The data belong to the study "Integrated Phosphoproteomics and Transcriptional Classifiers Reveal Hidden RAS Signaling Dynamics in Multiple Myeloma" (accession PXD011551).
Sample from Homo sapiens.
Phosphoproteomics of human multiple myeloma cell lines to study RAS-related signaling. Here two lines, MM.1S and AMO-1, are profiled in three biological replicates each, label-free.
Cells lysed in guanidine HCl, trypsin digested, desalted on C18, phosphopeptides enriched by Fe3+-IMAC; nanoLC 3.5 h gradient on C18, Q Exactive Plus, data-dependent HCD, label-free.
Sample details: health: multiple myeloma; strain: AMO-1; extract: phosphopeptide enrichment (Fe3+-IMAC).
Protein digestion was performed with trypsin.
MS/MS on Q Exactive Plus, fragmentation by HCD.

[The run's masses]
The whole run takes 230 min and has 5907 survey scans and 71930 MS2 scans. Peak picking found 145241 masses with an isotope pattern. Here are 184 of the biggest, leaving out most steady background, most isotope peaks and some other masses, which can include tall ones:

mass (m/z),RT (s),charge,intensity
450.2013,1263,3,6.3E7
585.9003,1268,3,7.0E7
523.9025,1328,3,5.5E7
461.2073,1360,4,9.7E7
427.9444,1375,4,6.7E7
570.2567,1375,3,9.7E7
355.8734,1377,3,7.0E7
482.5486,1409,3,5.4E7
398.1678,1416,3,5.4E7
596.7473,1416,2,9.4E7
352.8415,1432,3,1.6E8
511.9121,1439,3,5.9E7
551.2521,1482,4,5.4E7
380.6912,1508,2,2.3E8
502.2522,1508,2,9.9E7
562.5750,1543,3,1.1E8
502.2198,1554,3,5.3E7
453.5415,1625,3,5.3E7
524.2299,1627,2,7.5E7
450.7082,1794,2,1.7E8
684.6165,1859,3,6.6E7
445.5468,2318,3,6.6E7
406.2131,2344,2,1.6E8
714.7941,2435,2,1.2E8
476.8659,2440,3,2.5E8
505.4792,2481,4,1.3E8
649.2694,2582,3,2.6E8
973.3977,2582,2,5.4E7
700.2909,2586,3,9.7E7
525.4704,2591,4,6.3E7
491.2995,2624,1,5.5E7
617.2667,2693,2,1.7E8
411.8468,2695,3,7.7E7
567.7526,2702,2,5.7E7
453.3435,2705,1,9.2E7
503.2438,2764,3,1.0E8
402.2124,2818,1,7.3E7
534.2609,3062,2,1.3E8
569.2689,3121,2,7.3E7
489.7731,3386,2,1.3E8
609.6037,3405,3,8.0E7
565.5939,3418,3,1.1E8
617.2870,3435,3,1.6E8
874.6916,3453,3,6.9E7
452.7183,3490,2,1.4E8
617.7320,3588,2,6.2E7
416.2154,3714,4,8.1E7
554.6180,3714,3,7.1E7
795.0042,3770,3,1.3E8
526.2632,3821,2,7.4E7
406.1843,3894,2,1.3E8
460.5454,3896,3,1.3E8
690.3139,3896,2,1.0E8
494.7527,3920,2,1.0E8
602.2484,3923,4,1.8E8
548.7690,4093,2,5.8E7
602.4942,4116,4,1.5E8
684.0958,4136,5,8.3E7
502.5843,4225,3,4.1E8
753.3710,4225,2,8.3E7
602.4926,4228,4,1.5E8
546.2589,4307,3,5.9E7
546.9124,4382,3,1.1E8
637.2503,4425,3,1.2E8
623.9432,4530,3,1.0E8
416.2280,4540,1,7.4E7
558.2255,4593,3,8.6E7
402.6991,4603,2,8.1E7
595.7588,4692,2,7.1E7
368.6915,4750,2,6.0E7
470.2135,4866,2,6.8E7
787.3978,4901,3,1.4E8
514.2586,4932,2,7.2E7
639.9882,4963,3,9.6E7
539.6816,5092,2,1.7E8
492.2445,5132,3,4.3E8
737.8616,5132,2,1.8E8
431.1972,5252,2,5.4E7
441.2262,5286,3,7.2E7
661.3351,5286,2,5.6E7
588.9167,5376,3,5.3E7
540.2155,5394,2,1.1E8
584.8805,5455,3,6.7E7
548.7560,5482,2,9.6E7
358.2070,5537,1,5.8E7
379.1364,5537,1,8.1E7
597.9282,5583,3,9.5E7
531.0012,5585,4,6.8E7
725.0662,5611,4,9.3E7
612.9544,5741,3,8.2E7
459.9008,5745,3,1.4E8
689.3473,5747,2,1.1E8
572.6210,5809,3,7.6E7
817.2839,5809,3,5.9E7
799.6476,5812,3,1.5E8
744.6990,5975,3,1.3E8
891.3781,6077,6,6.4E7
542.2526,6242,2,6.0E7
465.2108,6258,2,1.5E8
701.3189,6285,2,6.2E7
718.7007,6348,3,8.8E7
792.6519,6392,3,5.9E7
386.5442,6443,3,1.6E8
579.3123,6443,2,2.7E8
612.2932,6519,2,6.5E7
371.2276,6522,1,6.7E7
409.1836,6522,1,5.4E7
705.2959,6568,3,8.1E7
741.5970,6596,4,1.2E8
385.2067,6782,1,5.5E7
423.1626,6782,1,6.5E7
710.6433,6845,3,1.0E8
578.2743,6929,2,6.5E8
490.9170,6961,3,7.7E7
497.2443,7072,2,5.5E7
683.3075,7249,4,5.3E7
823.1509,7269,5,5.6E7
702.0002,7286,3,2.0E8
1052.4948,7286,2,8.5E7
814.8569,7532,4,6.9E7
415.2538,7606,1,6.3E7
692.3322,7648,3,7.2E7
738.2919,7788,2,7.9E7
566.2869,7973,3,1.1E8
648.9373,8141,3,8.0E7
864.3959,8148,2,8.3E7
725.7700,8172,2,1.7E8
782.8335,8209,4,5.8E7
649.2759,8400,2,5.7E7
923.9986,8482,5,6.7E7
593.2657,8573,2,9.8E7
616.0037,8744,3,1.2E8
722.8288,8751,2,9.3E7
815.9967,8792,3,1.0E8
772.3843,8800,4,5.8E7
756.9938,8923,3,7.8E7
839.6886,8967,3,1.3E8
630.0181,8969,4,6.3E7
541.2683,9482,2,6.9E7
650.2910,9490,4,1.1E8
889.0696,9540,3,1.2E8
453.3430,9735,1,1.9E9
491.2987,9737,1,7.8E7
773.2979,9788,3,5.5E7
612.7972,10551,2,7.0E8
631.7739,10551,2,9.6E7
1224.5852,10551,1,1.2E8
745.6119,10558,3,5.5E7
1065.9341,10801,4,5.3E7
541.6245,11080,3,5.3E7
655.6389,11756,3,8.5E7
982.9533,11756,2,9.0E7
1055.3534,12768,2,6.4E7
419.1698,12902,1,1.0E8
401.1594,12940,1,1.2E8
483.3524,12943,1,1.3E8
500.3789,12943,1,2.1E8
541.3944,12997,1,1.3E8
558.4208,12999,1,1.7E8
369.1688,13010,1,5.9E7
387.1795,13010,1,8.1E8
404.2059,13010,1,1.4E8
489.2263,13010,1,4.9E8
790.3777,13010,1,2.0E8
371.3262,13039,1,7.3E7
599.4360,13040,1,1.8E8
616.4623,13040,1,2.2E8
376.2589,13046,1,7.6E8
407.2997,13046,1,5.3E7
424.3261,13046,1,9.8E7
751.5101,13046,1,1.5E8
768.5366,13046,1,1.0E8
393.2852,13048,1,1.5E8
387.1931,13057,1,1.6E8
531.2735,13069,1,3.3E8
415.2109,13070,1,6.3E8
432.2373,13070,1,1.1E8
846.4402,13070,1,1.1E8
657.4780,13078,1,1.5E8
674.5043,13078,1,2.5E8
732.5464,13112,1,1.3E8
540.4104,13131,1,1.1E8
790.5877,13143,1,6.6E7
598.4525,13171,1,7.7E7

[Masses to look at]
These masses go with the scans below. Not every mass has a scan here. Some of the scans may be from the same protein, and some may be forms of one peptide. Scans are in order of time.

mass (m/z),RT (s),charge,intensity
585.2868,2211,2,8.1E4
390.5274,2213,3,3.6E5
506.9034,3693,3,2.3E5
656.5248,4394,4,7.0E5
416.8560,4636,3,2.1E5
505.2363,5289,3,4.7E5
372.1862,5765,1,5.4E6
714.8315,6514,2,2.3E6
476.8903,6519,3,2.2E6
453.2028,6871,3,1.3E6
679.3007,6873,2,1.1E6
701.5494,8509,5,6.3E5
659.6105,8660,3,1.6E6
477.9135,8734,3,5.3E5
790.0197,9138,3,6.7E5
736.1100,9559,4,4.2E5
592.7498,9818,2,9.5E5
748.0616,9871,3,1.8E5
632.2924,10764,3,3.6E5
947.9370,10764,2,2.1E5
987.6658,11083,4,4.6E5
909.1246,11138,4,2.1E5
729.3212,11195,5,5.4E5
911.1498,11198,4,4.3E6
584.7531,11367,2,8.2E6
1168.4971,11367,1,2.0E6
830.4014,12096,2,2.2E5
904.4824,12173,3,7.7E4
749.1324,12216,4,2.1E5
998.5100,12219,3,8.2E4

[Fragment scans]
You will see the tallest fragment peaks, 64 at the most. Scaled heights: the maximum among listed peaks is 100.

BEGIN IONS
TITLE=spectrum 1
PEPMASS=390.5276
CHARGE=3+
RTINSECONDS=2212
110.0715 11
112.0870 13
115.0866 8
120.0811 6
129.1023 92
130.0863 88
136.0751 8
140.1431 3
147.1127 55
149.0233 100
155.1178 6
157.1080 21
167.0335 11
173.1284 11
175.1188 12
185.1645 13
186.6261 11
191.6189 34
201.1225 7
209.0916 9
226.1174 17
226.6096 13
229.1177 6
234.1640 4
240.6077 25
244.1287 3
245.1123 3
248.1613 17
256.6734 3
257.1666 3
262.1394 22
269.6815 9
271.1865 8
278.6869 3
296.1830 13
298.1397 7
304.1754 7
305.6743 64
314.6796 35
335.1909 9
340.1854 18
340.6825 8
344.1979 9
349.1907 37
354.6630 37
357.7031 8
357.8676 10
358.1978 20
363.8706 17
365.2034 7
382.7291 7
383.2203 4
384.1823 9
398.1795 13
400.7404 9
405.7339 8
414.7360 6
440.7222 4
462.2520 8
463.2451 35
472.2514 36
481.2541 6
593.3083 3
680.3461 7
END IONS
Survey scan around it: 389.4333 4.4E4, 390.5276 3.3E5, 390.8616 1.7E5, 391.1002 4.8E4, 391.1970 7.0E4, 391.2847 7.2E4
Peptide: RRS[+79.9663]LDSIDK
Reliability: 99%
From: Protein furry homolog-like (FRYL, O94915) (or a close relative)
Annotated peaks: 112.0870 (R-NH3 immonium) | 129.1023 (y1-H2O) | 130.0863 (y1-NH3) | 147.1127 (y1) | 157.1080 (b2 2+) | 173.1284 (SI-CO internal) | 191.6189 (b3-H3PO4 2+) | 201.1225 (SI internal) | 229.1177 (LD internal) | 240.6077 (b3 2+) | 244.1287 (y2-H2O) | 245.1123 (y2-NH3) | 248.1613 (b4-H3PO4 2+) | 262.1394 (y2) | 296.1830 (b2-NH3) | 305.6743 (b5-H3PO4 2+) | 349.1907 (b6-H3PO4 2+) | 354.6630 (b5 2+) | 357.8676 (p-H3PO4 3+) | 358.1978 (y3-NH3) | 398.1795 (b6 2+) | 405.7339 (b7-H3PO4 2+) | 462.2520 (y4) | 463.2451 (b8-H3PO4 2+)

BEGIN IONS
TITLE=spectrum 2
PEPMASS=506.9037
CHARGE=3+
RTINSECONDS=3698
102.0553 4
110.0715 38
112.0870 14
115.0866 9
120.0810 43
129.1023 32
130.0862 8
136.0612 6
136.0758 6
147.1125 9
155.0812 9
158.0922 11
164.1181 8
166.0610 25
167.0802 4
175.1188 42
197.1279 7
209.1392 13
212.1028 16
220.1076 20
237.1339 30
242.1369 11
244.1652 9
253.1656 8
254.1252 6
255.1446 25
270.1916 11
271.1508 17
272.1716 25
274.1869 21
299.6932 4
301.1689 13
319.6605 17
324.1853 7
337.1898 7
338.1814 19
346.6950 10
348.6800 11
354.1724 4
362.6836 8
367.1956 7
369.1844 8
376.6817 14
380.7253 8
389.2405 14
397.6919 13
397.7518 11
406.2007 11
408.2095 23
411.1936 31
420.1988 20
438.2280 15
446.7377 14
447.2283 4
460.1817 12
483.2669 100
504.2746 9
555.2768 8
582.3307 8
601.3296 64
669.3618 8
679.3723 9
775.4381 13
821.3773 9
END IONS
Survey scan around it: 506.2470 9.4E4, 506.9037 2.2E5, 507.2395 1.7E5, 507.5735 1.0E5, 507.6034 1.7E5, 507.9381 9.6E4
Peptide: NRHFT[+79.9663]NSVPNPR
Reliability: 98%
From: Charged multivesicular body protein 7 (CHMP7, Q8WUX9)
Annotated peaks: 110.0715 (H immonium) | 112.0870 (R-NH3 immonium) | 120.0810 (F immonium) | 158.0922 (y1-NH3) | 175.1188 (y1) | 197.1279 (VP internal) | 212.1028 (PN internal) | 242.1369 (y4 2+) | 254.1252 (b2-NH3) | 255.1446 (y2-NH3) | 271.1508 (b2) | 272.1716 (y2) | 319.6605 (b5-H3PO4 2+) | 369.1844 (y3-NH3) | 376.6817 (b6-H3PO4 2+) | 408.2095 (b3) | 420.1988 (b7-H3PO4 2+) | 460.1817 (b7-H2O 2+) | 483.2669 (y4) | 555.2768 (b4) | 582.3307 (y5) | 669.3618 (y6)

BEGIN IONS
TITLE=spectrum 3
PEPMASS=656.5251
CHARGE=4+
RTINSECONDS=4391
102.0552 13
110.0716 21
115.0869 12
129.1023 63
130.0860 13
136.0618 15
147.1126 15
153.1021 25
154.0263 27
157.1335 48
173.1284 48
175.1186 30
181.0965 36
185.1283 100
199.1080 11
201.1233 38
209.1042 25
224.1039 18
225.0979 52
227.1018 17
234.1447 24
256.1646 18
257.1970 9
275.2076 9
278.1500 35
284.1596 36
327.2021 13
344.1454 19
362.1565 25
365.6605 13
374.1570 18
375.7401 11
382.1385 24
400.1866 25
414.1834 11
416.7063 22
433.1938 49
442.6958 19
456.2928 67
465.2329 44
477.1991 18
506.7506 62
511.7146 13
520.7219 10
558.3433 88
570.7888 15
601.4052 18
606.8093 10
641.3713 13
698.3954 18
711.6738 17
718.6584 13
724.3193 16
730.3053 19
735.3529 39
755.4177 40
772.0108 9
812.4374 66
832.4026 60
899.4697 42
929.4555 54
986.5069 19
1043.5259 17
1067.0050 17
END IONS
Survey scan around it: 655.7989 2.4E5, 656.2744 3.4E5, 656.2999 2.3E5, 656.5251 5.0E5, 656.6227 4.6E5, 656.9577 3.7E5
Peptide: unknown

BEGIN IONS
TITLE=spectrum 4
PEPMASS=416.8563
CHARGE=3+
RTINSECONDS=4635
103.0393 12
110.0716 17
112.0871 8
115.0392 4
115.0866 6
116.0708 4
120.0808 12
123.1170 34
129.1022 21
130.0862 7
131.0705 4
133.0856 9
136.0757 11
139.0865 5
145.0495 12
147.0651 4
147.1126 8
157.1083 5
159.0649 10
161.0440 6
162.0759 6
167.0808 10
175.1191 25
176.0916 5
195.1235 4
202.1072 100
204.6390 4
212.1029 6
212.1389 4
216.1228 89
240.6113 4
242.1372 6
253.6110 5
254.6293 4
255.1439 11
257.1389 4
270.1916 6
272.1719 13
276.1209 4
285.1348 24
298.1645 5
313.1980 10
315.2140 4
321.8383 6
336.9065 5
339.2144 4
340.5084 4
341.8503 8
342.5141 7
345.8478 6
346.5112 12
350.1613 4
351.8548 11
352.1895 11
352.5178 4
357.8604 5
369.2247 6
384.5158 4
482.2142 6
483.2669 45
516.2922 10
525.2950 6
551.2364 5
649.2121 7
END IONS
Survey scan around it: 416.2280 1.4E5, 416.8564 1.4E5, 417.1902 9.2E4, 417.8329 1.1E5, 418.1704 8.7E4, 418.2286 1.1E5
Relative to scan 2, this peptide measures about 270.14 Da lighter. Shared peaks include scan 2's y1, y2, y4 and y4 2+. Shifted by that mass: that scan's b4 to 285.1348 (b2 here).
Peptide: HFT[+79.9663]NSVPNPR
Reliability: 50%
Next best: HFTNS[+79.9663]VPNPR (45%)
From: Charged multivesicular body protein 7 (CHMP7, Q8WUX9)
Annotated peaks (top candidate): 110.0716 (H immonium) | 112.0871 (R-NH3 immonium) | 120.0808 (F immonium) | 157.1083 (y1-H2O) | 175.1191 (y1) | 242.1372 (y4 2+) | 255.1439 (y2-NH3) | 257.1389 (a2) | 272.1719 (y2) | 285.1348 (b2) | 482.2142 (b4-H3PO4) | 483.2669 (y4) | 649.2121 (b5-H2O)

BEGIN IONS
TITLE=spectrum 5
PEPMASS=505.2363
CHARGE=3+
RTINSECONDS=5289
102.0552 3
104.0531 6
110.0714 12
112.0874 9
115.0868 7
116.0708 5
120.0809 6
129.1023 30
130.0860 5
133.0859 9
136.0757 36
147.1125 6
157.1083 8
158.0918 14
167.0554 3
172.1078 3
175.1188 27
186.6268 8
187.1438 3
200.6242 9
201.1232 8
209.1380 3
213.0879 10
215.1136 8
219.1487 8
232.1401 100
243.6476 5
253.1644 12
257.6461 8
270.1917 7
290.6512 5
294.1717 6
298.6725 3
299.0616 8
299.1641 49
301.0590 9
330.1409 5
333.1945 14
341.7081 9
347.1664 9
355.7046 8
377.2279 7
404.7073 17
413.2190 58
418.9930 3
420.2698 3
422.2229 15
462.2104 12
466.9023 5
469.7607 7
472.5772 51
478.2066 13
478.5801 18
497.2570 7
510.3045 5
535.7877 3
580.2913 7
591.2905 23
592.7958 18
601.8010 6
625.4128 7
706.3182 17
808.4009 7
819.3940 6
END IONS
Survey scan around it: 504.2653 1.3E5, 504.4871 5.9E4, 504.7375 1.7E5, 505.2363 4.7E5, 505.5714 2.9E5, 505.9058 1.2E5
Peptide: RRSNT[+79.9663]LDIMDGR
Reliability: 98%
From: Protein furry homolog-like (FRYL, O94915)
Annotated peaks: 104.0531 (M immonium) | 112.0874 (R-NH3 immonium) | 157.1083 (b2 2+) | 158.0918 (y1-NH3) | 175.1188 (y1) | 200.6242 (b3 2+) | 215.1136 (y2-NH3) | 232.1401 (y2) | 257.6461 (b4 2+) | 299.1641 (b5-H3PO4 2+) | 330.1409 (y3-NH3) | 347.1664 (y3) | 355.7046 (b6-H3PO4 2+) | 413.2190 (b7-H3PO4 2+) | 462.2104 (b7 2+) | 469.7607 (b8-H3PO4 2+) | 472.5772 (p-H3PO4 3+) | 478.2066 (y4) | 497.2570 (b4-NH3) | 591.2905 (y5) | 592.7958 (b10-H3PO4 2+) | 706.3182 (y6) | 819.3940 (y7)

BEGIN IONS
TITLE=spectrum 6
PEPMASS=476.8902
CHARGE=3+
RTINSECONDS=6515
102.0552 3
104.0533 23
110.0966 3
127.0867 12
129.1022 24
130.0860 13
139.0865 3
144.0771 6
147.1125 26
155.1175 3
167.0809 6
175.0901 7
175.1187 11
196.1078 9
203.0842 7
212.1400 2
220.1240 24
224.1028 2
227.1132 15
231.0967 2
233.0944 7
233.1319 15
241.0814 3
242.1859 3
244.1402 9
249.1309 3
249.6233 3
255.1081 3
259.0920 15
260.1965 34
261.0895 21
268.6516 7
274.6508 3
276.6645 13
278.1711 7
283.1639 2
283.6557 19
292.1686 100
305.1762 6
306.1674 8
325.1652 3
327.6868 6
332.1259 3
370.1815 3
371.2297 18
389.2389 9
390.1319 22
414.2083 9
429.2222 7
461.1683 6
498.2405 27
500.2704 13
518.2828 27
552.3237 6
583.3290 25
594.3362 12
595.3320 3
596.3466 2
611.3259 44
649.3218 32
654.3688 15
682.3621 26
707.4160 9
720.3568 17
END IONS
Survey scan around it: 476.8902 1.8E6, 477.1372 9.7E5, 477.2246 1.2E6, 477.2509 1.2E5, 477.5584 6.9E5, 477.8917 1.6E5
Peptide: SRQGS[+79.9663]LAMEELK
Reliability: 99%
From: Leukosialin (SPN, P16150)
Annotated peaks: 102.0552 (E immonium) | 104.0533 (M immonium) | 129.1022 (y1-H2O) | 130.0860 (y1-NH3) | 147.1125 (y1) | 175.0901 (AM-CO internal) | 203.0842 (AM internal) | 227.1132 (b2-NH3) | 231.0967 (EE-CO internal) | 233.0944 (ME-CO internal) | 241.0814 (EE-H2O internal) | 242.1859 (y2-H2O) | 244.1402 (b2) | 249.6233 (b5-H3PO4 2+) | 259.0920 (EE internal) | 260.1965 (y2) | 261.0895 (ME internal) | 306.1674 (b6-H3PO4 2+) | 325.1652 (y5 2+) | 332.1259 (AME internal) | 371.2297 (y3-H2O) | 389.2389 (y3) | 390.1319 (MEE internal) | 429.2222 (b4) | 461.1683 (AMEE internal) | 498.2405 (b5-H3PO4) | 500.2704 (y4-H2O) | 518.2828 (y4) | 611.3259 (b6-H3PO4) | 649.3218 (y5) | 682.3621 (b7-H3PO4) | 720.3568 (y6)

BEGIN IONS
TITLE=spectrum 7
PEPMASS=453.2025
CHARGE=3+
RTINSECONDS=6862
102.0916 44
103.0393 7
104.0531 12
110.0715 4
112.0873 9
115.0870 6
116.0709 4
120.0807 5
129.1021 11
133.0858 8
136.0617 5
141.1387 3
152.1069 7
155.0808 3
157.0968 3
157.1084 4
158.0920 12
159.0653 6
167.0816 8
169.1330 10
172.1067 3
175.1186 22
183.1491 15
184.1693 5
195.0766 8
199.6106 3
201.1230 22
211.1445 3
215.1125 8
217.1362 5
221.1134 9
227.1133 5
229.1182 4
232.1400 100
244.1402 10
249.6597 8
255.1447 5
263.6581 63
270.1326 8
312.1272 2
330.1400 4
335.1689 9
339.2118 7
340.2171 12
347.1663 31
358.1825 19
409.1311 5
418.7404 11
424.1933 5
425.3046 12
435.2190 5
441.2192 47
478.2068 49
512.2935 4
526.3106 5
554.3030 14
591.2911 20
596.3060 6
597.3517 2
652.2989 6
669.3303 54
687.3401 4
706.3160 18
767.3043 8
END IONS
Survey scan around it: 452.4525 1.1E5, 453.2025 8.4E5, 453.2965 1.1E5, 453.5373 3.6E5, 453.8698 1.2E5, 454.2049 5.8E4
Relative to scan 5, the neutral mass is about 156.10 Da lighter. Recurring here: scan 5's y1, y2, y3, y4, y5 and y6.
Peptide: RSNT[+79.9663]LDIMDGR
Reliability: 99%
From: Protein furry homolog-like (FRYL, O94915)
Annotated peaks: 104.0531 (M immonium) | 112.0873 (R-NH3 immonium) | 157.1084 (y1-H2O) | 158.0920 (y1-NH3) | 175.1186 (y1) | 201.1230 (LD-CO internal) | 215.1125 (y2-NH3) | 221.1134 (b4-H3PO4 2+) | 227.1133 (b2-NH3) | 229.1182 (LD internal) | 232.1400 (y2) | 244.1402 (b2) | 330.1400 (y3-NH3) | 335.1689 (b6-H3PO4 2+) | 347.1663 (y3) | 358.1825 (b3) | 441.2192 (b4-H3PO4) | 478.2068 (y4) | 554.3030 (b5-H3PO4) | 591.2911 (y5) | 669.3303 (b6-H3PO4) | 706.3160 (y6) | 767.3043 (b6)

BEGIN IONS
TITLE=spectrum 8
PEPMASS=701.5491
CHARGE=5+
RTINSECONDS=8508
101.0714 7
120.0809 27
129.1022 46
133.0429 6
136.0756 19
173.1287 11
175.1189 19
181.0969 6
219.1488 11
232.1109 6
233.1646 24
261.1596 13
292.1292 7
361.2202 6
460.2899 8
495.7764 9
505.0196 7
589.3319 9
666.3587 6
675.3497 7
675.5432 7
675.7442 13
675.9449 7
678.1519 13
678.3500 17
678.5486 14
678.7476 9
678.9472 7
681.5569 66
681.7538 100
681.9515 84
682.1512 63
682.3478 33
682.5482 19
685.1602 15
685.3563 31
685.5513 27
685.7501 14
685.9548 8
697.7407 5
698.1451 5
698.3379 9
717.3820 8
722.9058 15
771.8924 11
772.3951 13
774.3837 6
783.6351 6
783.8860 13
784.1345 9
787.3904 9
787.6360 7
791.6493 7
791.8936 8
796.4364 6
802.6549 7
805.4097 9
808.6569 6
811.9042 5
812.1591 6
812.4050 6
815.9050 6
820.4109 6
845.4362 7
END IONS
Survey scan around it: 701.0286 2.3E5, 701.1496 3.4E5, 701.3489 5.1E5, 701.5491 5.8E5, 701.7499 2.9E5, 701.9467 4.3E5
Peptide: unassigned

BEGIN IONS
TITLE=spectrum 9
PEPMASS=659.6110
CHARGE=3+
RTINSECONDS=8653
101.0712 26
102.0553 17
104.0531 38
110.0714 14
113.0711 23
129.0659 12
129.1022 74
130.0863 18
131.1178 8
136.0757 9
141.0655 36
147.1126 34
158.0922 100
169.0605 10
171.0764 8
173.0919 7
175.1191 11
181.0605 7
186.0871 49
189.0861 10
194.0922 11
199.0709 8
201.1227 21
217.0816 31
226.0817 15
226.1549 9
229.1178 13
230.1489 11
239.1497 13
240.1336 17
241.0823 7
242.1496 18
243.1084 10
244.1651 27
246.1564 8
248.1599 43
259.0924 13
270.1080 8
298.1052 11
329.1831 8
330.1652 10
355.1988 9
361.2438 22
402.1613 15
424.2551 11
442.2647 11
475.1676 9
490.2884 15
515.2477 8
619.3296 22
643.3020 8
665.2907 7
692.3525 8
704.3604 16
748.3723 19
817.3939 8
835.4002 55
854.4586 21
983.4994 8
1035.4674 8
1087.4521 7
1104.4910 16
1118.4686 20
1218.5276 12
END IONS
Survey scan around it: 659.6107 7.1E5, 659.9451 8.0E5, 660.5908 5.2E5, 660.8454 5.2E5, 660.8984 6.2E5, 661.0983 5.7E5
Peptide: NATDLQNSS[+79.9663]MSEEELTK
Reliability: 65%
Next best: NATDLQNS[+79.9663]SMSEEELTK (35%)
From: Peroxisomal biogenesis factor 19 (PEX19, P40855)
Annotated peaks (top candidate): 101.0712 (Q immonium) | 102.0553 (E immonium) | 104.0531 (M immonium) | 129.1022 (y1-H2O) | 130.0863 (y1-NH3) | 147.1126 (y1) | 158.0922 (a2) | 169.0605 (b2-NH3) | 173.0919 (AT internal) | 186.0871 (b2) | 189.0861 (TD-CO internal) | 199.0709 (TD-H2O internal) | 201.1227 (DL-CO internal) | 217.0816 (TD internal) | 229.1178 (DL internal) | 230.1489 (y2-H2O) | 241.0823 (EE-H2O internal) | 242.1496 (LQ internal) | 243.1084 (QN internal) | 248.1599 (y2) | 259.0924 (EE internal) | 270.1080 (b3-NH3) | 330.1652 (TDL internal) | 361.2438 (y3) | 402.1613 (b4) | 475.1676 (SEEE internal) | 490.2884 (y4) | 515.2477 (b5) | 619.3296 (y5) | 643.3020 (b6) | 748.3723 (y6) | 817.3939 (y7-H2O) | 835.4002 (y7) | 1035.4674 (y9-H3PO4)

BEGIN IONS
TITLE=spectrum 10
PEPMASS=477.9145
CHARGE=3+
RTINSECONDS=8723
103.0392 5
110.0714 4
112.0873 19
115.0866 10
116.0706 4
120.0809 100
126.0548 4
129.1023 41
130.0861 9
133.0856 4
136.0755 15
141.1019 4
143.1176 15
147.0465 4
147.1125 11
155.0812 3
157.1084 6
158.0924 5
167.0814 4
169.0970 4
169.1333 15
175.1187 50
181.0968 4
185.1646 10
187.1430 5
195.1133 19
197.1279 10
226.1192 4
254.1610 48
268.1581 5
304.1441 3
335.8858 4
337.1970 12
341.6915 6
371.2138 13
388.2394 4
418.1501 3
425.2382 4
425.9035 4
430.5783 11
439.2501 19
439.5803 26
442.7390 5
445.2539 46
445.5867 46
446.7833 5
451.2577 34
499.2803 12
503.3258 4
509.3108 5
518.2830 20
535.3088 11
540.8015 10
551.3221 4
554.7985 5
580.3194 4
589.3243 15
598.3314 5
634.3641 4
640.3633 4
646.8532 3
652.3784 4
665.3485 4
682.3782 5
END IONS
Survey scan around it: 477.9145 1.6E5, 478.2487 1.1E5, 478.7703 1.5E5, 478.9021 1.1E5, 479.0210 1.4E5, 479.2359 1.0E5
Peptide: RPT[+79.9663]LTTFFGRR
Reliability: 99%
From: Leukosialin (SPN, P16150)
Annotated peaks: 112.0873 (R-NH3 immonium) | 120.0809 (F immonium) | 157.1084 (y1-H2O) | 158.0924 (y1-NH3) | 175.1187 (y1) | 254.1610 (b2) | 268.1581 (y4 2+) | 337.1970 (b3-H3PO4) | 341.6915 (y5 2+) | 371.2138 (y3-NH3) | 388.2394 (y3) | 418.1501 (b3-NH3) | 442.7390 (y7 2+) | 445.2539 (p-H3PO4 3+) | 445.5867 (p-H3PO4 3+ M+1) | 499.2803 (y8 2+) | 518.2830 (y4-NH3) | 535.3088 (y4) | 540.8015 (y9-H3PO4 2+) | 580.3194 (b10-H3PO4 2+) | 589.3243 (y10-H3PO4 2+) | 652.3784 (b6-H3PO4) | 665.3485 (y5-NH3) | 682.3782 (y5)

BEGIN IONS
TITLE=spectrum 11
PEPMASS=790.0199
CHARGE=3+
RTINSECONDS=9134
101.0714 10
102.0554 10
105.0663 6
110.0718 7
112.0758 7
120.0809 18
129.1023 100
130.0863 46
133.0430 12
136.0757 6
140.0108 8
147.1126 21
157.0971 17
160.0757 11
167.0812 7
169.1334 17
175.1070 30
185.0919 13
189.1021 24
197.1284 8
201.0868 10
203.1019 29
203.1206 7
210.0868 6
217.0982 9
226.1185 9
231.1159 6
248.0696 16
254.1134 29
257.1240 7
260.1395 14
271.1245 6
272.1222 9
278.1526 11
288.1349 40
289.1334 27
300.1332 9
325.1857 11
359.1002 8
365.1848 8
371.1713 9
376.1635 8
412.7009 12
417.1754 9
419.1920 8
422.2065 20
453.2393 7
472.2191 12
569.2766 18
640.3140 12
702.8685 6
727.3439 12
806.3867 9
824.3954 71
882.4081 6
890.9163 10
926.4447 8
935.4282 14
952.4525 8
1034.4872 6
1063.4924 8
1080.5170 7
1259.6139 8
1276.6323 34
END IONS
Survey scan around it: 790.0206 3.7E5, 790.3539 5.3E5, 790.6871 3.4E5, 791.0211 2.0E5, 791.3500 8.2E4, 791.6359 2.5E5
Peptide: TTS[+79.9663]FAESC[+57.0215]KPVQQPSAFGSMK
Reliability: 90%
Next best: TTSFAES[+79.9663]C[+57.0215]KPVQQPSAFGSMK (5%)
From: Glycogen synthase kinase-3 beta (GSK3B, P49841)
Annotated peaks (top candidate): 101.0714 (Q immonium) | 102.0554 (E immonium) | 120.0809 (F immonium) | 129.1023 (y1-H2O) | 130.0863 (y1-NH3) | 133.0430 (C(cam) immonium) | 147.1126 (y1) | 169.1334 (PV-CO internal) | 175.1070 (a2) | 185.0919 (b2-H2O) | 197.1284 (PV internal) | 201.0868 (AE internal) | 203.1019 (b2) | 226.1185 (QP internal) | 248.0696 (SC[+57.0215] internal) | 257.1240 (QQ internal) | 272.1222 (b3-H3PO4) | 278.1526 (y2) | 289.1334 (C[+57.0215]K internal) | 325.1857 (PVQ internal) | 365.1848 (y3) | 376.1635 (SC[+57.0215]K internal) | 412.7009 (y8 2+) | 419.1920 (b4-H3PO4) | 422.2065 (y4) | 569.2766 (y5) | 640.3140 (y6) | 702.8685 (y13 2+) | 727.3439 (y7) | 806.3867 (y8-H2O) | 824.3954 (y8) | 882.4081 (y16-NH3 2+) | 890.9163 (y16 2+) | 926.4447 (y17 2+) | 935.4282 (y9-NH3) | 952.4525 (y9) | 1034.4872 (y19-H3PO4 2+) | 1063.4924 (y10-NH3) | 1080.5170 (y10) | 1259.6139 (y12-NH3) | 1276.6323 (y12)

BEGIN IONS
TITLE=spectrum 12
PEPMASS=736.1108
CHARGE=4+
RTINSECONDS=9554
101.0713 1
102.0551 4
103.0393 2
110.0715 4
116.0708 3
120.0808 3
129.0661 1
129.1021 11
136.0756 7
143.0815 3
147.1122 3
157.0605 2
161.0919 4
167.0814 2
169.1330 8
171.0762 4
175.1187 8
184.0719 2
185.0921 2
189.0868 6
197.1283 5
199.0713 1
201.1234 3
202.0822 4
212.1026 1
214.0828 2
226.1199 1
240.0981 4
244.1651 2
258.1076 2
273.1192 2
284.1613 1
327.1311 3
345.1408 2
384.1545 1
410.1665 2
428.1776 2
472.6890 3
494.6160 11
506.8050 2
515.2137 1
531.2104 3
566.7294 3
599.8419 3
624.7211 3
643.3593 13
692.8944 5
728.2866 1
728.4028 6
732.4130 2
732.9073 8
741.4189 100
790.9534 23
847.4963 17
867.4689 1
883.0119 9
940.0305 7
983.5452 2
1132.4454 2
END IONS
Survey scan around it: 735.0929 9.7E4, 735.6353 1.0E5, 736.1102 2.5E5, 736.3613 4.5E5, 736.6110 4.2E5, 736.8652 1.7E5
Peptide: STS[+79.9663]STSSGSNSNALVPVSWKRPQLSQR
Reliability: 25%
Next best: STSS[+79.9663]TSSGSNSNALVPVSWKRPQLSQR (20%); STSSTS[+79.9663]SGSNSNALVPVSWKRPQLSQR (15%); STSSTSS[+79.9663]GSNSNALVPVSWKRPQLSQR (15%)
From: Protein furry homolog-like (FRYL, O94915), if the peptide is right
Annotated peaks (top candidate): 101.0713 (Q immonium) | 161.0919 (a2) | 169.1330 (VP-CO internal) | 171.0762 (b2-H2O) | 175.1187 (y1) | 184.0719 (SN-H2O internal) | 189.0868 (b2) | 197.1283 (VP internal) | 201.1234 (LS internal) | 202.0822 (SN internal) | 226.1199 (PQ internal) | 258.1076 (b3-H3PO4) | 273.1192 (SNA internal) | 284.1613 (PVS internal) | 345.1408 (b4-H3PO4) | 494.6160 (y12 3+) | 506.8050 (y8 2+) | 599.8419 (y9 2+) | 643.3593 (y10 2+) | 692.8944 (y11 2+) | 728.4028 (y6) | 732.4130 (y12-H2O 2+) | 732.9073 (y12-NH3 2+) | 741.4189 (y12 2+) | 790.9534 (y13 2+) | 847.4963 (y14 2+) | 883.0119 (y15 2+) | 940.0305 (y16 2+) | 983.5452 (y17 2+)

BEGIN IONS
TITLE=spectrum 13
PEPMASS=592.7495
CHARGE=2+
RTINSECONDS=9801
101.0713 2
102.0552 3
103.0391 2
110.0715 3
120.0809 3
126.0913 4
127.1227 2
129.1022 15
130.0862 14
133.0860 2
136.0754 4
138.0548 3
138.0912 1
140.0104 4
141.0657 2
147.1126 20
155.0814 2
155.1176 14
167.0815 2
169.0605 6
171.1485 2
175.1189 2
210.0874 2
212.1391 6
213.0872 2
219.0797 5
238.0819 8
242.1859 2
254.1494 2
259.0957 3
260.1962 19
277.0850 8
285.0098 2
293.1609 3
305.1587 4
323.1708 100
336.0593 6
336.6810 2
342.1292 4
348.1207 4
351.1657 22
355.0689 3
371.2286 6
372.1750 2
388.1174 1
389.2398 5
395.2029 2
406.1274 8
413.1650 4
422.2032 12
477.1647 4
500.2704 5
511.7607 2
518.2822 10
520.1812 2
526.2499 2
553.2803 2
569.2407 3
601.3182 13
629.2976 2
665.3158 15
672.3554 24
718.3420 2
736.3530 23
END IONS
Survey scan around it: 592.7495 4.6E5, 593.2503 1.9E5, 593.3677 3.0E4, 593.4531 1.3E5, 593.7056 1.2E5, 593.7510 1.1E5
Against scan 6, this peptide measures about 244.16 Da lighter. The peaks in common include scan 6's y1, y2, y3 and y4.
Peptide: [-17.0265]-QGS[+79.9663]LAM[+15.9949]EELK
Reliability: 99%
From: Leukosialin (SPN, P16150)
Annotated peaks: 101.0713 (Q immonium) | 102.0552 (E immonium) | 129.1022 (y1-H2O) | 130.0862 (y1-NH3) | 141.0657 (a2) | 147.1126 (y1) | 169.0605 (b2) | 238.0819 (b3-H3PO4) | 242.1859 (y2-H2O) | 260.1962 (y2) | 336.0593 (b3) | 348.1207 (AM[+15.9949]E internal) | 351.1657 (b4-H3PO4) | 371.2286 (y3-H2O) | 372.1750 (EEL internal) | 388.1174 (M[+15.9949]EE-H2O internal) | 389.2398 (y3) | 406.1274 (M[+15.9949]EE internal) | 422.2032 (b5-H3PO4) | 477.1647 (AM[+15.9949]EE internal) | 500.2704 (y4-H2O) | 518.2822 (y4) | 520.1812 (b5) | 569.2407 (b6-H3PO4) | 601.3182 (y5-CH4SO) | 665.3158 (y5) | 672.3554 (y6-CH4SO) | 718.3420 (y6-H2O) | 736.3530 (y6)

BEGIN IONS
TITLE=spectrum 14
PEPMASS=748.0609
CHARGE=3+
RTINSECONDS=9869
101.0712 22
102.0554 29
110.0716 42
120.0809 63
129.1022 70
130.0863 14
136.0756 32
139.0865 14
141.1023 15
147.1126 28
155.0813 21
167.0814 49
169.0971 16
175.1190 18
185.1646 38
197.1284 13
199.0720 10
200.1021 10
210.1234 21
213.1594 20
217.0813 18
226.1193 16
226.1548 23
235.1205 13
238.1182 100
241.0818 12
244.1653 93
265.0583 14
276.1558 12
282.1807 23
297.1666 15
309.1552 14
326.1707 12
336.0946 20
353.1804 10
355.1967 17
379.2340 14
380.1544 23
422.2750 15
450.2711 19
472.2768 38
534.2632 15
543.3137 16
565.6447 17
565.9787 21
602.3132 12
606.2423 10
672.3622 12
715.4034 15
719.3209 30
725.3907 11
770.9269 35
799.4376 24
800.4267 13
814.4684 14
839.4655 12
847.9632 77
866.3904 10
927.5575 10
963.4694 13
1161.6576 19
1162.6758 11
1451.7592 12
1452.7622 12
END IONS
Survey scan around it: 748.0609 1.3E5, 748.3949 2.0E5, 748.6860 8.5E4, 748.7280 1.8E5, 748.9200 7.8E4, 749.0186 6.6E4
Peptide: LVS[+79.9663]PAPGPGPQPHLVITEQPK
Reliability: 99%
From: Transcription factor RelB (RELB, Q01201)
Annotated peaks: 101.0712 (Q immonium) | 102.0554 (E immonium) | 110.0716 (H immonium) | 129.1022 (y1-H2O) | 130.0863 (y1-NH3) | 147.1126 (y1) | 185.1646 (a2) | 213.1594 (b2) | 226.1193 (APG internal) | 226.1548 (y2-H2O) | 244.1653 (y2) | 282.1807 (b3-H3PO4) | 309.1552 (PGPG internal) | 336.0946 (S[+79.9663]PA internal) | 355.1967 (y3-NH3) | 379.2340 (b4-H3PO4) | 380.1544 (b3) | 450.2711 (b5-H3PO4) | 534.2632 (PGPGPQ internal) | 602.3132 (y5) | 715.4034 (y6) | 770.9269 (y14 2+) | 799.4376 (y15 2+) | 814.4684 (y7) | 847.9632 (y16 2+) | 927.5575 (y8) | 1161.6576 (y10)

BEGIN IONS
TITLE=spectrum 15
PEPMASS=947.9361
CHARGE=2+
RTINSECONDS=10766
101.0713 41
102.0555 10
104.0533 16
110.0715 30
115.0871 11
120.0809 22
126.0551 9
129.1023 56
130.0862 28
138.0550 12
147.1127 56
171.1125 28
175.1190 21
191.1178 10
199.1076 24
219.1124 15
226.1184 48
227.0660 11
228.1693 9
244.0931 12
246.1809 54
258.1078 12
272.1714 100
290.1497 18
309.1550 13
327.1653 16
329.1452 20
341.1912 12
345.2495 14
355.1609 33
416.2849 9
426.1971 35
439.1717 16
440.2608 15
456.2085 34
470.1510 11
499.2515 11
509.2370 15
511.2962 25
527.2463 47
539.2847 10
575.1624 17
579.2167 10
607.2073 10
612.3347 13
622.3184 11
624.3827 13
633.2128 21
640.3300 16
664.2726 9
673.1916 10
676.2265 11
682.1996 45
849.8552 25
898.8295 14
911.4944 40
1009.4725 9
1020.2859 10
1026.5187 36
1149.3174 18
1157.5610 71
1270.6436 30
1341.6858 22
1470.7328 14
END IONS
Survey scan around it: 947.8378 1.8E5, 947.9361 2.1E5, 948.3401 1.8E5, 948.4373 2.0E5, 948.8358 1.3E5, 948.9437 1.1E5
Peptide: TPQEAIMDGTEIAVS[+79.9663]PR
Reliability: 99%
From: E3 ubiquitin-protein ligase RING1 (RING1, Q06587)
Annotated peaks: 101.0713 (Q immonium) | 102.0555 (E immonium) | 104.0533 (M immonium) | 171.1125 (a2) | 175.1190 (y1) | 199.1076 (b2) | 226.1184 (PQ internal) | 258.1078 (QE internal) | 272.1714 (y2) | 309.1550 (b3-H2O) | 327.1653 (b3) | 329.1452 (QEA internal) | 341.1912 (y3-H3PO4) | 355.1609 (PQE internal) | 426.1971 (PQEA internal) | 439.1717 (y3) | 440.2608 (y4-H3PO4) | 456.2085 (b4) | 499.2515 (a5) | 509.2370 (b5-H2O) | 511.2962 (y5-H3PO4) | 527.2463 (b5) | 539.2847 (PQEAI internal) | 612.3347 (a6) | 622.3184 (b6-H2O) | 624.3827 (y6-H3PO4) | 640.3300 (b6) | 911.4944 (y9-H3PO4) | 1009.4725 (y9) | 1026.5187 (y10-H3PO4) | 1157.5610 (y11-H3PO4) | 1270.6436 (y12-H3PO4) | 1341.6858 (y13-H3PO4) | 1470.7328 (y14-H3PO4)

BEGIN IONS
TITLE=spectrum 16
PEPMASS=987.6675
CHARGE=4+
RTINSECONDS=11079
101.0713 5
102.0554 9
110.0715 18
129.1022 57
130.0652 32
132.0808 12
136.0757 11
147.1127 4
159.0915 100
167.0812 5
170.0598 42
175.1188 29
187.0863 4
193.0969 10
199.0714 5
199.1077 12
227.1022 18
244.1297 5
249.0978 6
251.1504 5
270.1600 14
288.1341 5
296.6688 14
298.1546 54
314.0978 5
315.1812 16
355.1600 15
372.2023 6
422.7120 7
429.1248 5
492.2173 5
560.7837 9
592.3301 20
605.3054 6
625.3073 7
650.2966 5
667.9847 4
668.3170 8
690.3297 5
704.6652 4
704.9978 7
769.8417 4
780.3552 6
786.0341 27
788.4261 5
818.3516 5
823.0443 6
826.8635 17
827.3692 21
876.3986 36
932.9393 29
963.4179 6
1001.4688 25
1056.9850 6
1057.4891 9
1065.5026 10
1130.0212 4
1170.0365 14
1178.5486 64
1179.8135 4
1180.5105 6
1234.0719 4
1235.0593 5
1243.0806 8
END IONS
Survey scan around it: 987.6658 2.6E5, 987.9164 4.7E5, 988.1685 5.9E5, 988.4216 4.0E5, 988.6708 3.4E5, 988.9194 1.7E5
Peptide: WKGYDS[+79.9663]EDDTWEPEQHLVNC[+57.0215]EEYIHDFNRR
Reliability: 65%
Next best: WKGYDSEDDT[+79.9663]WEPEQHLVNC[+57.0215]EEYIHDFNRR (25%)
From: Chromodomain Y-like protein (CDYL, Q9Y232)
Annotated peaks (top candidate): 101.0713 (Q immonium) | 102.0554 (E immonium) | 110.0715 (H immonium) | 136.0757 (Y immonium) | 159.0915 (W immonium) | 175.1188 (y1) | 199.1077 (EP-CO internal) | 227.1022 (EP internal) | 251.1504 (HL internal) | 288.1341 (TW internal) | 296.6688 (y4 2+) | 298.1546 (b2-NH3) | 315.1812 (b2) | 355.1600 (PEQ internal) | 372.2023 (b3) | 422.7120 (y6 2+) | 492.2173 (PEQH internal) | 560.7837 (y8 2+) | 592.3301 (y4) | 605.3054 (PEQHL internal) | 625.3073 (y9 2+) | 650.2966 (b5) | 667.9847 (y15 3+) | 668.3170 (y15 3+ M+1) | 690.3297 (y5-NH3) | 769.8417 (y11 2+) | 786.0341 (y18 3+) | 818.3516 (y12-NH3 2+) | 826.8635 (y12 2+) | 827.3692 (y12 2+ M+1) | 876.3986 (y13 2+) | 932.9393 (y14 2+) | 1001.4688 (y15 2+) | 1056.9850 (y16-NH3 2+) | 1057.4891 (y16-NH3 2+ M+1) | 1065.5026 (y16 2+) | 1130.0212 (y17 2+) | 1170.0365 (y18-NH3 2+) | 1178.5486 (y18 2+) | 1234.0719 (y19-H2O 2+)

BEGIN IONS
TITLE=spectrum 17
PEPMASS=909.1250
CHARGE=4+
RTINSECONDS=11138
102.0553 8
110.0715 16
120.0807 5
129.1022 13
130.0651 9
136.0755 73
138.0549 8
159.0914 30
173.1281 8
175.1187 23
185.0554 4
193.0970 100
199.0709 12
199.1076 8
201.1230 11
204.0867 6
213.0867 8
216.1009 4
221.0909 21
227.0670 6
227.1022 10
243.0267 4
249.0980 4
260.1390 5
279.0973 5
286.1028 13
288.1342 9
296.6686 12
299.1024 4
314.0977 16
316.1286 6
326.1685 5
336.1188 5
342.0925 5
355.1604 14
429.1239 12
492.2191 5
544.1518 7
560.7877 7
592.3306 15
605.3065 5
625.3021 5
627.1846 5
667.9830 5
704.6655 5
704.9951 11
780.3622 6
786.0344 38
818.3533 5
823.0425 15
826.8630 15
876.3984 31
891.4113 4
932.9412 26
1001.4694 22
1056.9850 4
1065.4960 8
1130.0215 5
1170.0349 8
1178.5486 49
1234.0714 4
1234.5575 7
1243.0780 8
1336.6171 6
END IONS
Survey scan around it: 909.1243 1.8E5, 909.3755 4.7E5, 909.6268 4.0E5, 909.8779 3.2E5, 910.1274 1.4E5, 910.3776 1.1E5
Peptide: GYDS[+79.9663]EDDTWEPEQHLVNC[+57.0215]EEYIHDFNRR
Reliability: 70%
Next best: GYDSEDDT[+79.9663]WEPEQHLVNC[+57.0215]EEYIHDFNRR (30%)
From: Chromodomain Y-like protein (CDYL, Q9Y232)
Annotated peaks (top candidate): 102.0553 (E immonium) | 110.0715 (H immonium) | 120.0807 (F immonium) | 136.0755 (Y immonium) | 159.0914 (W immonium) | 175.1187 (y1) | 193.0970 (a2) | 199.1076 (EP-CO internal) | 221.0909 (b2) | 227.1022 (EP internal) | 260.1390 (TW-CO internal) | 279.0973 (YD internal) | 288.1342 (TW internal) | 296.6686 (y4 2+) | 316.1286 (WE internal) | 336.1188 (b3) | 355.1604 (PEQ internal) | 492.2191 (PEQH internal) | 560.7877 (y8 2+) | 592.3306 (y4) | 605.3065 (PEQHL internal) | 625.3021 (y9 2+) | 667.9830 (y15 3+) | 786.0344 (y18 3+) | 818.3533 (y12-NH3 2+) | 826.8630 (y12 2+) | 876.3984 (y13 2+) | 932.9412 (y14 2+) | 1001.4694 (y15 2+) | 1056.9850 (y16-NH3 2+) | 1065.4960 (y16 2+) | 1130.0215 (y17 2+) | 1170.0349 (y18-NH3 2+) | 1178.5486 (y18 2+) | 1234.0714 (y19-H2O 2+) | 1234.5575 (y19-NH3 2+) | 1243.0780 (y19 2+)

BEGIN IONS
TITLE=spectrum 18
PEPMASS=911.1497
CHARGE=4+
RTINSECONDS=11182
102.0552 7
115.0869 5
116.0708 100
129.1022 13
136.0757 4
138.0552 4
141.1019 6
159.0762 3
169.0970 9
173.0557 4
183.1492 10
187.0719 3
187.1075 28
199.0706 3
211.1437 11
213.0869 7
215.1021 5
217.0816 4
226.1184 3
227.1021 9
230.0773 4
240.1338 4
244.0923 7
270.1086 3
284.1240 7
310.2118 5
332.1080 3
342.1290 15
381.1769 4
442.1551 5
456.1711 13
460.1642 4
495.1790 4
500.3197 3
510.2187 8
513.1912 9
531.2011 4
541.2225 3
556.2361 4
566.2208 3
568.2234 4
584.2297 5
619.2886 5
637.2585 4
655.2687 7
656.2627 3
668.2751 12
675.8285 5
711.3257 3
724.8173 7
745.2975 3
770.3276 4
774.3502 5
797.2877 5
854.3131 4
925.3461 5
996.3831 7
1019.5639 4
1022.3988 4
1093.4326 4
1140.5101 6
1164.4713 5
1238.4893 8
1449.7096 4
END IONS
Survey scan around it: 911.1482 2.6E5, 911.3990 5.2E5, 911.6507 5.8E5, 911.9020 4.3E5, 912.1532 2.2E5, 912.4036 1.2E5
Peptide: SGSGPS[+79.9663]LKGEEEPLVASEDGAVDAPAPDEPEGGDGAAP
Reliability: 30%
Next best: SGS[+79.9663]GPSLKGEEEPLVASEDGAVDAPAPDEPEGGDGAAP (20%); S[+79.9663]GSGPSLKGEEEPLVASEDGAVDAPAPDEPEGGDGAAP (10%)
From: Leukosialin (SPN, P16150), if the peptide is right
Annotated peaks (top candidate): 102.0552 (E immonium) | 116.0708 (y1) | 159.0762 (AS internal) | 169.0970 (y2-H2O) | 173.0557 (DG internal) | 183.1492 (PL-CO internal) | 187.0719 (GE internal) | 187.1075 (y2) | 199.0706 (SE-H2O internal) | 211.1437 (PL internal) | 213.0869 (PD internal) | 215.1021 (VD internal) | 217.0816 (SE internal) | 227.1021 (EP internal) | 230.0773 (GGD internal) | 240.1338 (y3-H2O) | 244.0923 (DGA internal) | 284.1240 (DAP internal) | 310.2118 (PLV internal) | 332.1080 (SED internal) | 342.1290 (PDE internal) | 381.1769 (PAPD internal) | 456.1711 (PEGGD internal) | 510.2187 (PAPDE internal) | 513.1912 (PEGGDG internal) | 568.2234 (PDEPE internal) | 619.2886 (b13-H3PO4 2+) | 655.2687 (y8-H2O) | 668.2751 (b13 2+) | 675.8285 (b14-H3PO4 2+) | 724.8173 (b14 2+) | 770.3276 (y9) | 774.3502 (b15 2+) | 996.3831 (y11-H2O) | 1093.4326 (y12-H2O) | 1140.5101 (b12-H3PO4) | 1164.4713 (y13-H2O) | 1238.4893 (b12) | 1449.7096 (b15-H3PO4)

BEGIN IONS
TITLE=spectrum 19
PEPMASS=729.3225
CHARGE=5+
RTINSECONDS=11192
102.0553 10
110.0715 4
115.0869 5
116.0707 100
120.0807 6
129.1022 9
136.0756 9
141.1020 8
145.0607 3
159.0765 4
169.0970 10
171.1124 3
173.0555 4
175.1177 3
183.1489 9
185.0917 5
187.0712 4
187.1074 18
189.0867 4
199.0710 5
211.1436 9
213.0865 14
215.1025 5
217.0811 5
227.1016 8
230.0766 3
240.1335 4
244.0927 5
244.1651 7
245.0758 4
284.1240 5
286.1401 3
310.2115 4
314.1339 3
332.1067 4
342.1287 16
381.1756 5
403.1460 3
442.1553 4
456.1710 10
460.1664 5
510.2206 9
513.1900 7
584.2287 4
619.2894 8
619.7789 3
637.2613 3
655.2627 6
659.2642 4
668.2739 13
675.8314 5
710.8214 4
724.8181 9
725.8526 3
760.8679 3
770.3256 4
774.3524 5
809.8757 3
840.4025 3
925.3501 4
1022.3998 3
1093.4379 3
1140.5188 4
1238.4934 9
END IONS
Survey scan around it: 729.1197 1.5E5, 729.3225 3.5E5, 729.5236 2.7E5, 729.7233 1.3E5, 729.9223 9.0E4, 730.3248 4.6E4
Peptide: SGSGPS[+79.9663]LKGEEEPLVASEDGAVDAPAPDEPEGGDGAAP picked at isotope +1
Reliability: 30%
Next best: SGS[+79.9663]GPSLKGEEEPLVASEDGAVDAPAPDEPEGGDGAAP picked at isotope +1 (25%)
From: Leukosialin (SPN, P16150), if the peptide is right
Annotated peaks (top candidate): 102.0553 (E immonium) | 116.0707 (y1) | 145.0607 (b2) | 159.0765 (AS internal) | 169.0970 (y2-H2O) | 171.1124 (VA internal) | 173.0555 (DG internal) | 183.1489 (PL-CO internal) | 185.0917 (PD-CO internal) | 187.0712 (GE internal) | 187.1074 (y2) | 189.0867 (SE-CO internal) | 199.0710 (SE-H2O internal) | 211.1436 (PL internal) | 213.0865 (PD internal) | 215.1025 (VD internal) | 217.0811 (SE internal) | 227.1016 (EP internal) | 230.0766 (GGD internal) | 240.1335 (y3-H2O) | 244.0927 (DGA internal) | 245.0758 (ED internal) | 284.1240 (DAP internal) | 286.1401 (AVD internal) | 310.2115 (PLV internal) | 332.1067 (SED internal) | 342.1287 (PDE internal) | 381.1756 (PAPD internal) | 403.1460 (ASED internal) | 456.1710 (PEGGD internal) | 510.2206 (PAPDE internal) | 513.1900 (PEGGDG internal) | 619.2894 (b13-H3PO4 2+) | 655.2627 (y8-H2O) | 668.2739 (b13 2+) | 675.8314 (b14-H3PO4 2+) | 724.8181 (b14 2+) | 770.3256 (y9) | 774.3524 (b15 2+) | 809.8757 (b16 2+) | 1093.4379 (y12-H2O) | 1140.5188 (b12-H3PO4) | 1238.4934 (b12)

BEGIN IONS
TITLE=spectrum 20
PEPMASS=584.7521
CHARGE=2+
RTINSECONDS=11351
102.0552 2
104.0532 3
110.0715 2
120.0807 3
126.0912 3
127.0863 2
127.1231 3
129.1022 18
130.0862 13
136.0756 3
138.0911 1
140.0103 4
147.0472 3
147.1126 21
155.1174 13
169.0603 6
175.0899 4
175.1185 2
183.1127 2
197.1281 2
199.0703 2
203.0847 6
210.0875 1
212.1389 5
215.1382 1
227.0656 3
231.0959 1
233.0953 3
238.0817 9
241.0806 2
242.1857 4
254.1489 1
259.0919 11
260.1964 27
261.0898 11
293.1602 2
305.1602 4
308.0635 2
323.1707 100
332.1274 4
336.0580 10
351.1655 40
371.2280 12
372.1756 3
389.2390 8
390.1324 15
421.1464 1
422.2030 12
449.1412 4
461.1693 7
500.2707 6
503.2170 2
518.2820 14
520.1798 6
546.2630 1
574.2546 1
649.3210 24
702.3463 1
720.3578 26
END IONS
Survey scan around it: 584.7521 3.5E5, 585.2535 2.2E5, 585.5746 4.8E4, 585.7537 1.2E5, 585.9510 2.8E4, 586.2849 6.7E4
Relative to scan 13, the neutral mass is about 15.99 Da lighter. The peaks in common include that scan's b2, b3, b5, y1, y2, y3 and y4. Moved by the same mass: scan 13's y5 to 649.3210, y6 to 720.3578.
Peptide: [-17.0265]-QGS[+79.9663]LAMEELK
Reliability: 99%
From: Leukosialin (SPN, P16150)
Annotated peaks: 102.0552 (E immonium) | 104.0532 (M immonium) | 129.1022 (y1-H2O) | 130.0862 (y1-NH3) | 147.1126 (y1) | 169.0603 (b2) | 175.0899 (AM-CO internal) | 203.0847 (AM internal) | 231.0959 (EE-CO internal) | 233.0953 (ME-CO internal) | 238.0817 (b3-H3PO4) | 241.0806 (EE-H2O internal) | 242.1857 (y2-H2O) | 259.0919 (EE internal) | 260.1964 (y2) | 261.0898 (ME internal) | 308.0635 (a3) | 332.1274 (AME internal) | 336.0580 (b3) | 351.1655 (b4-H3PO4) | 371.2280 (y3-H2O) | 372.1756 (EEL internal) | 389.2390 (y3) | 390.1324 (MEE internal) | 421.1464 (a4) | 422.2030 (b5-H3PO4) | 449.1412 (b4) | 461.1693 (AMEE internal) | 500.2707 (y4-H2O) | 503.2170 (MEEL internal) | 518.2820 (y4) | 520.1798 (b5) | 649.3210 (y5) | 702.3463 (y6-H2O) | 720.3578 (y6)

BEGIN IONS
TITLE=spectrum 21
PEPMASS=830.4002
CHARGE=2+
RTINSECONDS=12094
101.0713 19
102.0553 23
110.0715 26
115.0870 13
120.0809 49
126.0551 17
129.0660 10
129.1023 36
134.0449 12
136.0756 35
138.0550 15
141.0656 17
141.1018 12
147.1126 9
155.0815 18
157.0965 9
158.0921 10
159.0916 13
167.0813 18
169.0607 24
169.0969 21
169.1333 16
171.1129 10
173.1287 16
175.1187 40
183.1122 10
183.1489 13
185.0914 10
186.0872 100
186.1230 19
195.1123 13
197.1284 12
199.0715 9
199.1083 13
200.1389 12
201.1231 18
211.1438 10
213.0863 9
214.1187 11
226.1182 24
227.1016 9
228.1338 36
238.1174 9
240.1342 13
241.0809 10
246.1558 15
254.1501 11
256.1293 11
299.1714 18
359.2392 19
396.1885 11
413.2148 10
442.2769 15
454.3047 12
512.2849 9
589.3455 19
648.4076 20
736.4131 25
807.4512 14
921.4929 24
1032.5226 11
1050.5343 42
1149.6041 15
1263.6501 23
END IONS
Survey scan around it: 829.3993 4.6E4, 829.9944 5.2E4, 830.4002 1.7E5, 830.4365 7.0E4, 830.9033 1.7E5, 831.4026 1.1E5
Peptide: ANINVENAFFT[+79.9663]LAR
Reliability: 99%
From: Ras-related protein Rab-8A (RAB8A, P61006)
Annotated peaks: 102.0553 (E immonium) | 120.0809 (F immonium) | 158.0921 (a2) | 169.0607 (b2-NH3) | 175.1187 (y1) | 186.0872 (b2) | 186.1230 (NV-CO internal) | 200.1389 (NI-CO internal) | 214.1187 (NV internal) | 228.1338 (NI internal) | 246.1558 (y2) | 299.1714 (b3) | 359.2392 (y3) | 396.1885 (b4-NH3) | 413.2148 (b4) | 442.2769 (y4-H3PO4) | 512.2849 (b5) | 589.3455 (y5-H3PO4) | 736.4131 (y6-H3PO4) | 807.4512 (y7-H3PO4) | 921.4929 (y8-H3PO4) | 1050.5343 (y9-H3PO4) | 1149.6041 (y10-H3PO4) | 1263.6501 (y11-H3PO4)

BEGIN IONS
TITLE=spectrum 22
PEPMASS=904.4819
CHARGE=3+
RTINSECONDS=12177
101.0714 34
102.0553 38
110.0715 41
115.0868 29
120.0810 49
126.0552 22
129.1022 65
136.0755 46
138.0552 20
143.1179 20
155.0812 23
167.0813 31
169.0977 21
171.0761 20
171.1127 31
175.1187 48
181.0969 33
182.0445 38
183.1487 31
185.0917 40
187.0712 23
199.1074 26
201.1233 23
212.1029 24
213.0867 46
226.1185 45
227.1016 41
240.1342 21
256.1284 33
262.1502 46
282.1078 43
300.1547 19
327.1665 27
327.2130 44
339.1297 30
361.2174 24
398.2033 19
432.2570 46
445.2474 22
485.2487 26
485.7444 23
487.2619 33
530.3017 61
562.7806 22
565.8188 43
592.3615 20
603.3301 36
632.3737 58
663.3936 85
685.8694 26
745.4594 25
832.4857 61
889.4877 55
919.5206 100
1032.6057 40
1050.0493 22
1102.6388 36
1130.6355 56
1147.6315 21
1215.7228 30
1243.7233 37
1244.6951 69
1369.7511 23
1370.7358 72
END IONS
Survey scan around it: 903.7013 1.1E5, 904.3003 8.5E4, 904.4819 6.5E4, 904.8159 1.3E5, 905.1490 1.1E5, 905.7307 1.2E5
Peptide: VARPPAAPELGALGS[+79.9663]PDLSSLSLAVSR
Reliability: 90%
From: Transcription factor RelB (RELB, Q01201)
Annotated peaks: 102.0553 (E immonium) | 143.1179 (a2) | 169.0977 (PA internal) | 171.1127 (b2) | 175.1187 (y1) | 185.0917 (PD-CO internal) | 199.1074 (PE-CO internal) | 201.1233 (LS internal) | 213.0867 (PD internal) | 227.1016 (PE internal) | 240.1342 (PAA internal) | 262.1502 (y2) | 300.1547 (ELG internal) | 327.2130 (b3) | 361.2174 (y3) | 432.2570 (y4) | 445.2474 (b9 2+) | 530.3017 (b11 2+) | 565.8188 (b12 2+) | 592.3615 (b6) | 632.3737 (y6) | 663.3936 (b7) | 685.8694 (y14-H3PO4 2+) | 745.4594 (y7) | 832.4857 (y8) | 889.4877 (b9) | 919.5206 (y9) | 1032.6057 (y10) | 1102.6388 (a12) | 1130.6355 (b12) | 1147.6315 (y11) | 1215.7228 (a13) | 1243.7233 (b13) | 1244.6951 (y12) | 1369.7511 (b15-H3PO4) | 1370.7358 (y14-H3PO4)

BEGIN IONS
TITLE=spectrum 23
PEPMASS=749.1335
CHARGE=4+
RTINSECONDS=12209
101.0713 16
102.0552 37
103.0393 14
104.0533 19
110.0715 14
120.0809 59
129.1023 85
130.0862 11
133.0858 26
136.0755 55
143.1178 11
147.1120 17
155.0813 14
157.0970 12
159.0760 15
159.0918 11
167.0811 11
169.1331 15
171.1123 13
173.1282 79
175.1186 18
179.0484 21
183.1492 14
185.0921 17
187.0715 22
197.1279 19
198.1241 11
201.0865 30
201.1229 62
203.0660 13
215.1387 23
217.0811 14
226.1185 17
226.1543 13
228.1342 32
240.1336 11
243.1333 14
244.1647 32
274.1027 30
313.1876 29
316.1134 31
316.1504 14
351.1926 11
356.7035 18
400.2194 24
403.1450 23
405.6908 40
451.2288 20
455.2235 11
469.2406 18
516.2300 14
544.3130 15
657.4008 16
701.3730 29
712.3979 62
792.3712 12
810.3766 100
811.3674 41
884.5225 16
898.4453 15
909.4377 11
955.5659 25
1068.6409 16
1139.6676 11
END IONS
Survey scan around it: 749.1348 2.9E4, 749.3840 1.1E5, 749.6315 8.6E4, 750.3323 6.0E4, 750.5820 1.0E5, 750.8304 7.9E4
Peptide: ISDAELEAELEKLSLSEGGLVPSSKS[+79.9663]PK
Reliability: 85%
From: Charged multivesicular body protein 7 (CHMP7, Q8WUX9)
Annotated peaks: 102.0552 (E immonium) | 129.1023 (y1-H2O) | 130.0862 (y1-NH3) | 147.1120 (y1) | 157.0970 (y3-H3PO4 2+) | 173.1282 (a2) | 201.1229 (b2) | 226.1543 (y2-H2O) | 228.1342 (GGL internal) | 244.1647 (y2) | 274.1027 (SDA internal) | 313.1876 (y3-H3PO4) | 316.1134 (DAE internal) | 316.1504 (b3) | 356.7035 (y7-H3PO4 2+) | 400.2194 (PSSK internal) | 403.1450 (SDAE internal) | 405.6908 (y7 2+) | 455.2235 (y8 2+) | 516.2300 (b5) | 712.3979 (y7-H3PO4) | 792.3712 (y7-H2O) | 810.3766 (y7) | 909.4377 (y8)

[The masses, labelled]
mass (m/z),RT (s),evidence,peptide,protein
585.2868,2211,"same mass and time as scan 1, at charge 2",RRS[+79.9663]LDSIDK,FRYL (or a close relative)
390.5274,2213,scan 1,RRS[+79.9663]LDSIDK,FRYL (or a close relative)
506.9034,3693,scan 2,NRHFT[+79.9663]NSVPNPR,CHMP7
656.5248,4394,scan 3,unknown,-
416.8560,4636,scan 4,HFT[+79.9663]NSVPNPR (site uncertain),CHMP7
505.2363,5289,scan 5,RRSNT[+79.9663]LDIMDGR,FRYL
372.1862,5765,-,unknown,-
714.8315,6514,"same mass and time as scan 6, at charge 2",SRQGS[+79.9663]LAMEELK,SPN
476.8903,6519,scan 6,SRQGS[+79.9663]LAMEELK,SPN
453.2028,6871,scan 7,RSNT[+79.9663]LDIMDGR,FRYL
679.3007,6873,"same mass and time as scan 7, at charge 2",RSNT[+79.9663]LDIMDGR,FRYL
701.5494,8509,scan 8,unknown,-
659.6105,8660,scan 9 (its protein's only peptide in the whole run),NATDLQNSS[+79.9663]MSEEELTK (site uncertain),PEX19 (rests on one peptide)
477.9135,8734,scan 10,RPT[+79.9663]LTTFFGRR,SPN
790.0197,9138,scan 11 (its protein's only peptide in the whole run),TTS[+79.9663]FAESC[+57.0215]KPVQQPSAFGSMK (site uncertain),GSK3B (rests on one peptide)
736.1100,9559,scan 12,STS[+79.9663]STSSGSNSNALVPVSWKRPQLSQR (only a guess),"FRYL, if the peptide is right"
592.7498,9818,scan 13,[-17.0265]-QGS[+79.9663]LAM[+15.9949]EELK,SPN
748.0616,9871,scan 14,LVS[+79.9663]PAPGPGPQPHLVITEQPK,RELB
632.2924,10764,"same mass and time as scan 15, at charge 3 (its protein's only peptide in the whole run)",TPQEAIMDGTEIAVS[+79.9663]PR,RING1 (rests on one peptide)
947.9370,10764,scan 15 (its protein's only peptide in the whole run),TPQEAIMDGTEIAVS[+79.9663]PR,RING1 (rests on one peptide)
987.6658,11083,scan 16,WKGYDS[+79.9663]EDDTWEPEQHLVNC[+57.0215]EEYIHDFNRR (site uncertain),CDYL
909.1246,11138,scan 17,GYDS[+79.9663]EDDTWEPEQHLVNC[+57.0215]EEYIHDFNRR (site uncertain),CDYL
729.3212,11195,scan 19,SGSGPS[+79.9663]LKGEEEPLVASEDGAVDAPAPDEPEGGDGAAP picked at isotope +1 (only a guess),"SPN, if the peptide is right"
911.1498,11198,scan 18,SGSGPS[+79.9663]LKGEEEPLVASEDGAVDAPAPDEPEGGDGAAP (only a guess),"SPN, if the peptide is right"
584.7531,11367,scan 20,[-17.0265]-QGS[+79.9663]LAMEELK,SPN
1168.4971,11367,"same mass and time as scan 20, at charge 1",[-17.0265]-QGS[+79.9663]LAMEELK,SPN
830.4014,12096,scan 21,ANINVENAFFT[+79.9663]LAR,RAB8A
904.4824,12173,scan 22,VARPPAAPELGALGS[+79.9663]PDLSSLSLAVSR,RELB
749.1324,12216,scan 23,ISDAELEAELEKLSLSEGGLVPSSKS[+79.9663]PK,CHMP7
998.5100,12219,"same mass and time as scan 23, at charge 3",ISDAELEAELEKLSLSEGGLVPSSKS[+79.9663]PK,CHMP7

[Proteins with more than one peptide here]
- Scans 1, 5 and 7: 3 peptides of Protein furry homolog-like (FRYL, O94915). These scans cover residues 1955-1966 and 2452-2460 of its 3013 residues. 1 of the peptides could also come from a close relative. Scan 12 may belong here too.
- Scans 2, 4 and 23: 3 peptides of Charged multivesicular body protein 7 (CHMP7, Q8WUX9). These scans cover residues 404-443 of its 453 residues.
- Scans 6, 10, 13 and 20: 3 peptides of Leukosialin (SPN, P16150). These scans cover residues 339-349 and 351-362 of its 400 residues. Scans 18 and 19 may belong here too.
- Scans 14 and 22: 2 peptides of Transcription factor RelB (RELB, Q01201). These scans cover residues 23-49 and 114-134 of its 579 residues.
- Scans 16 and 17: 2 peptides of Chromodomain Y-like protein (CDYL, Q9Y232). These scans cover residues 83-112 of its 598 residues.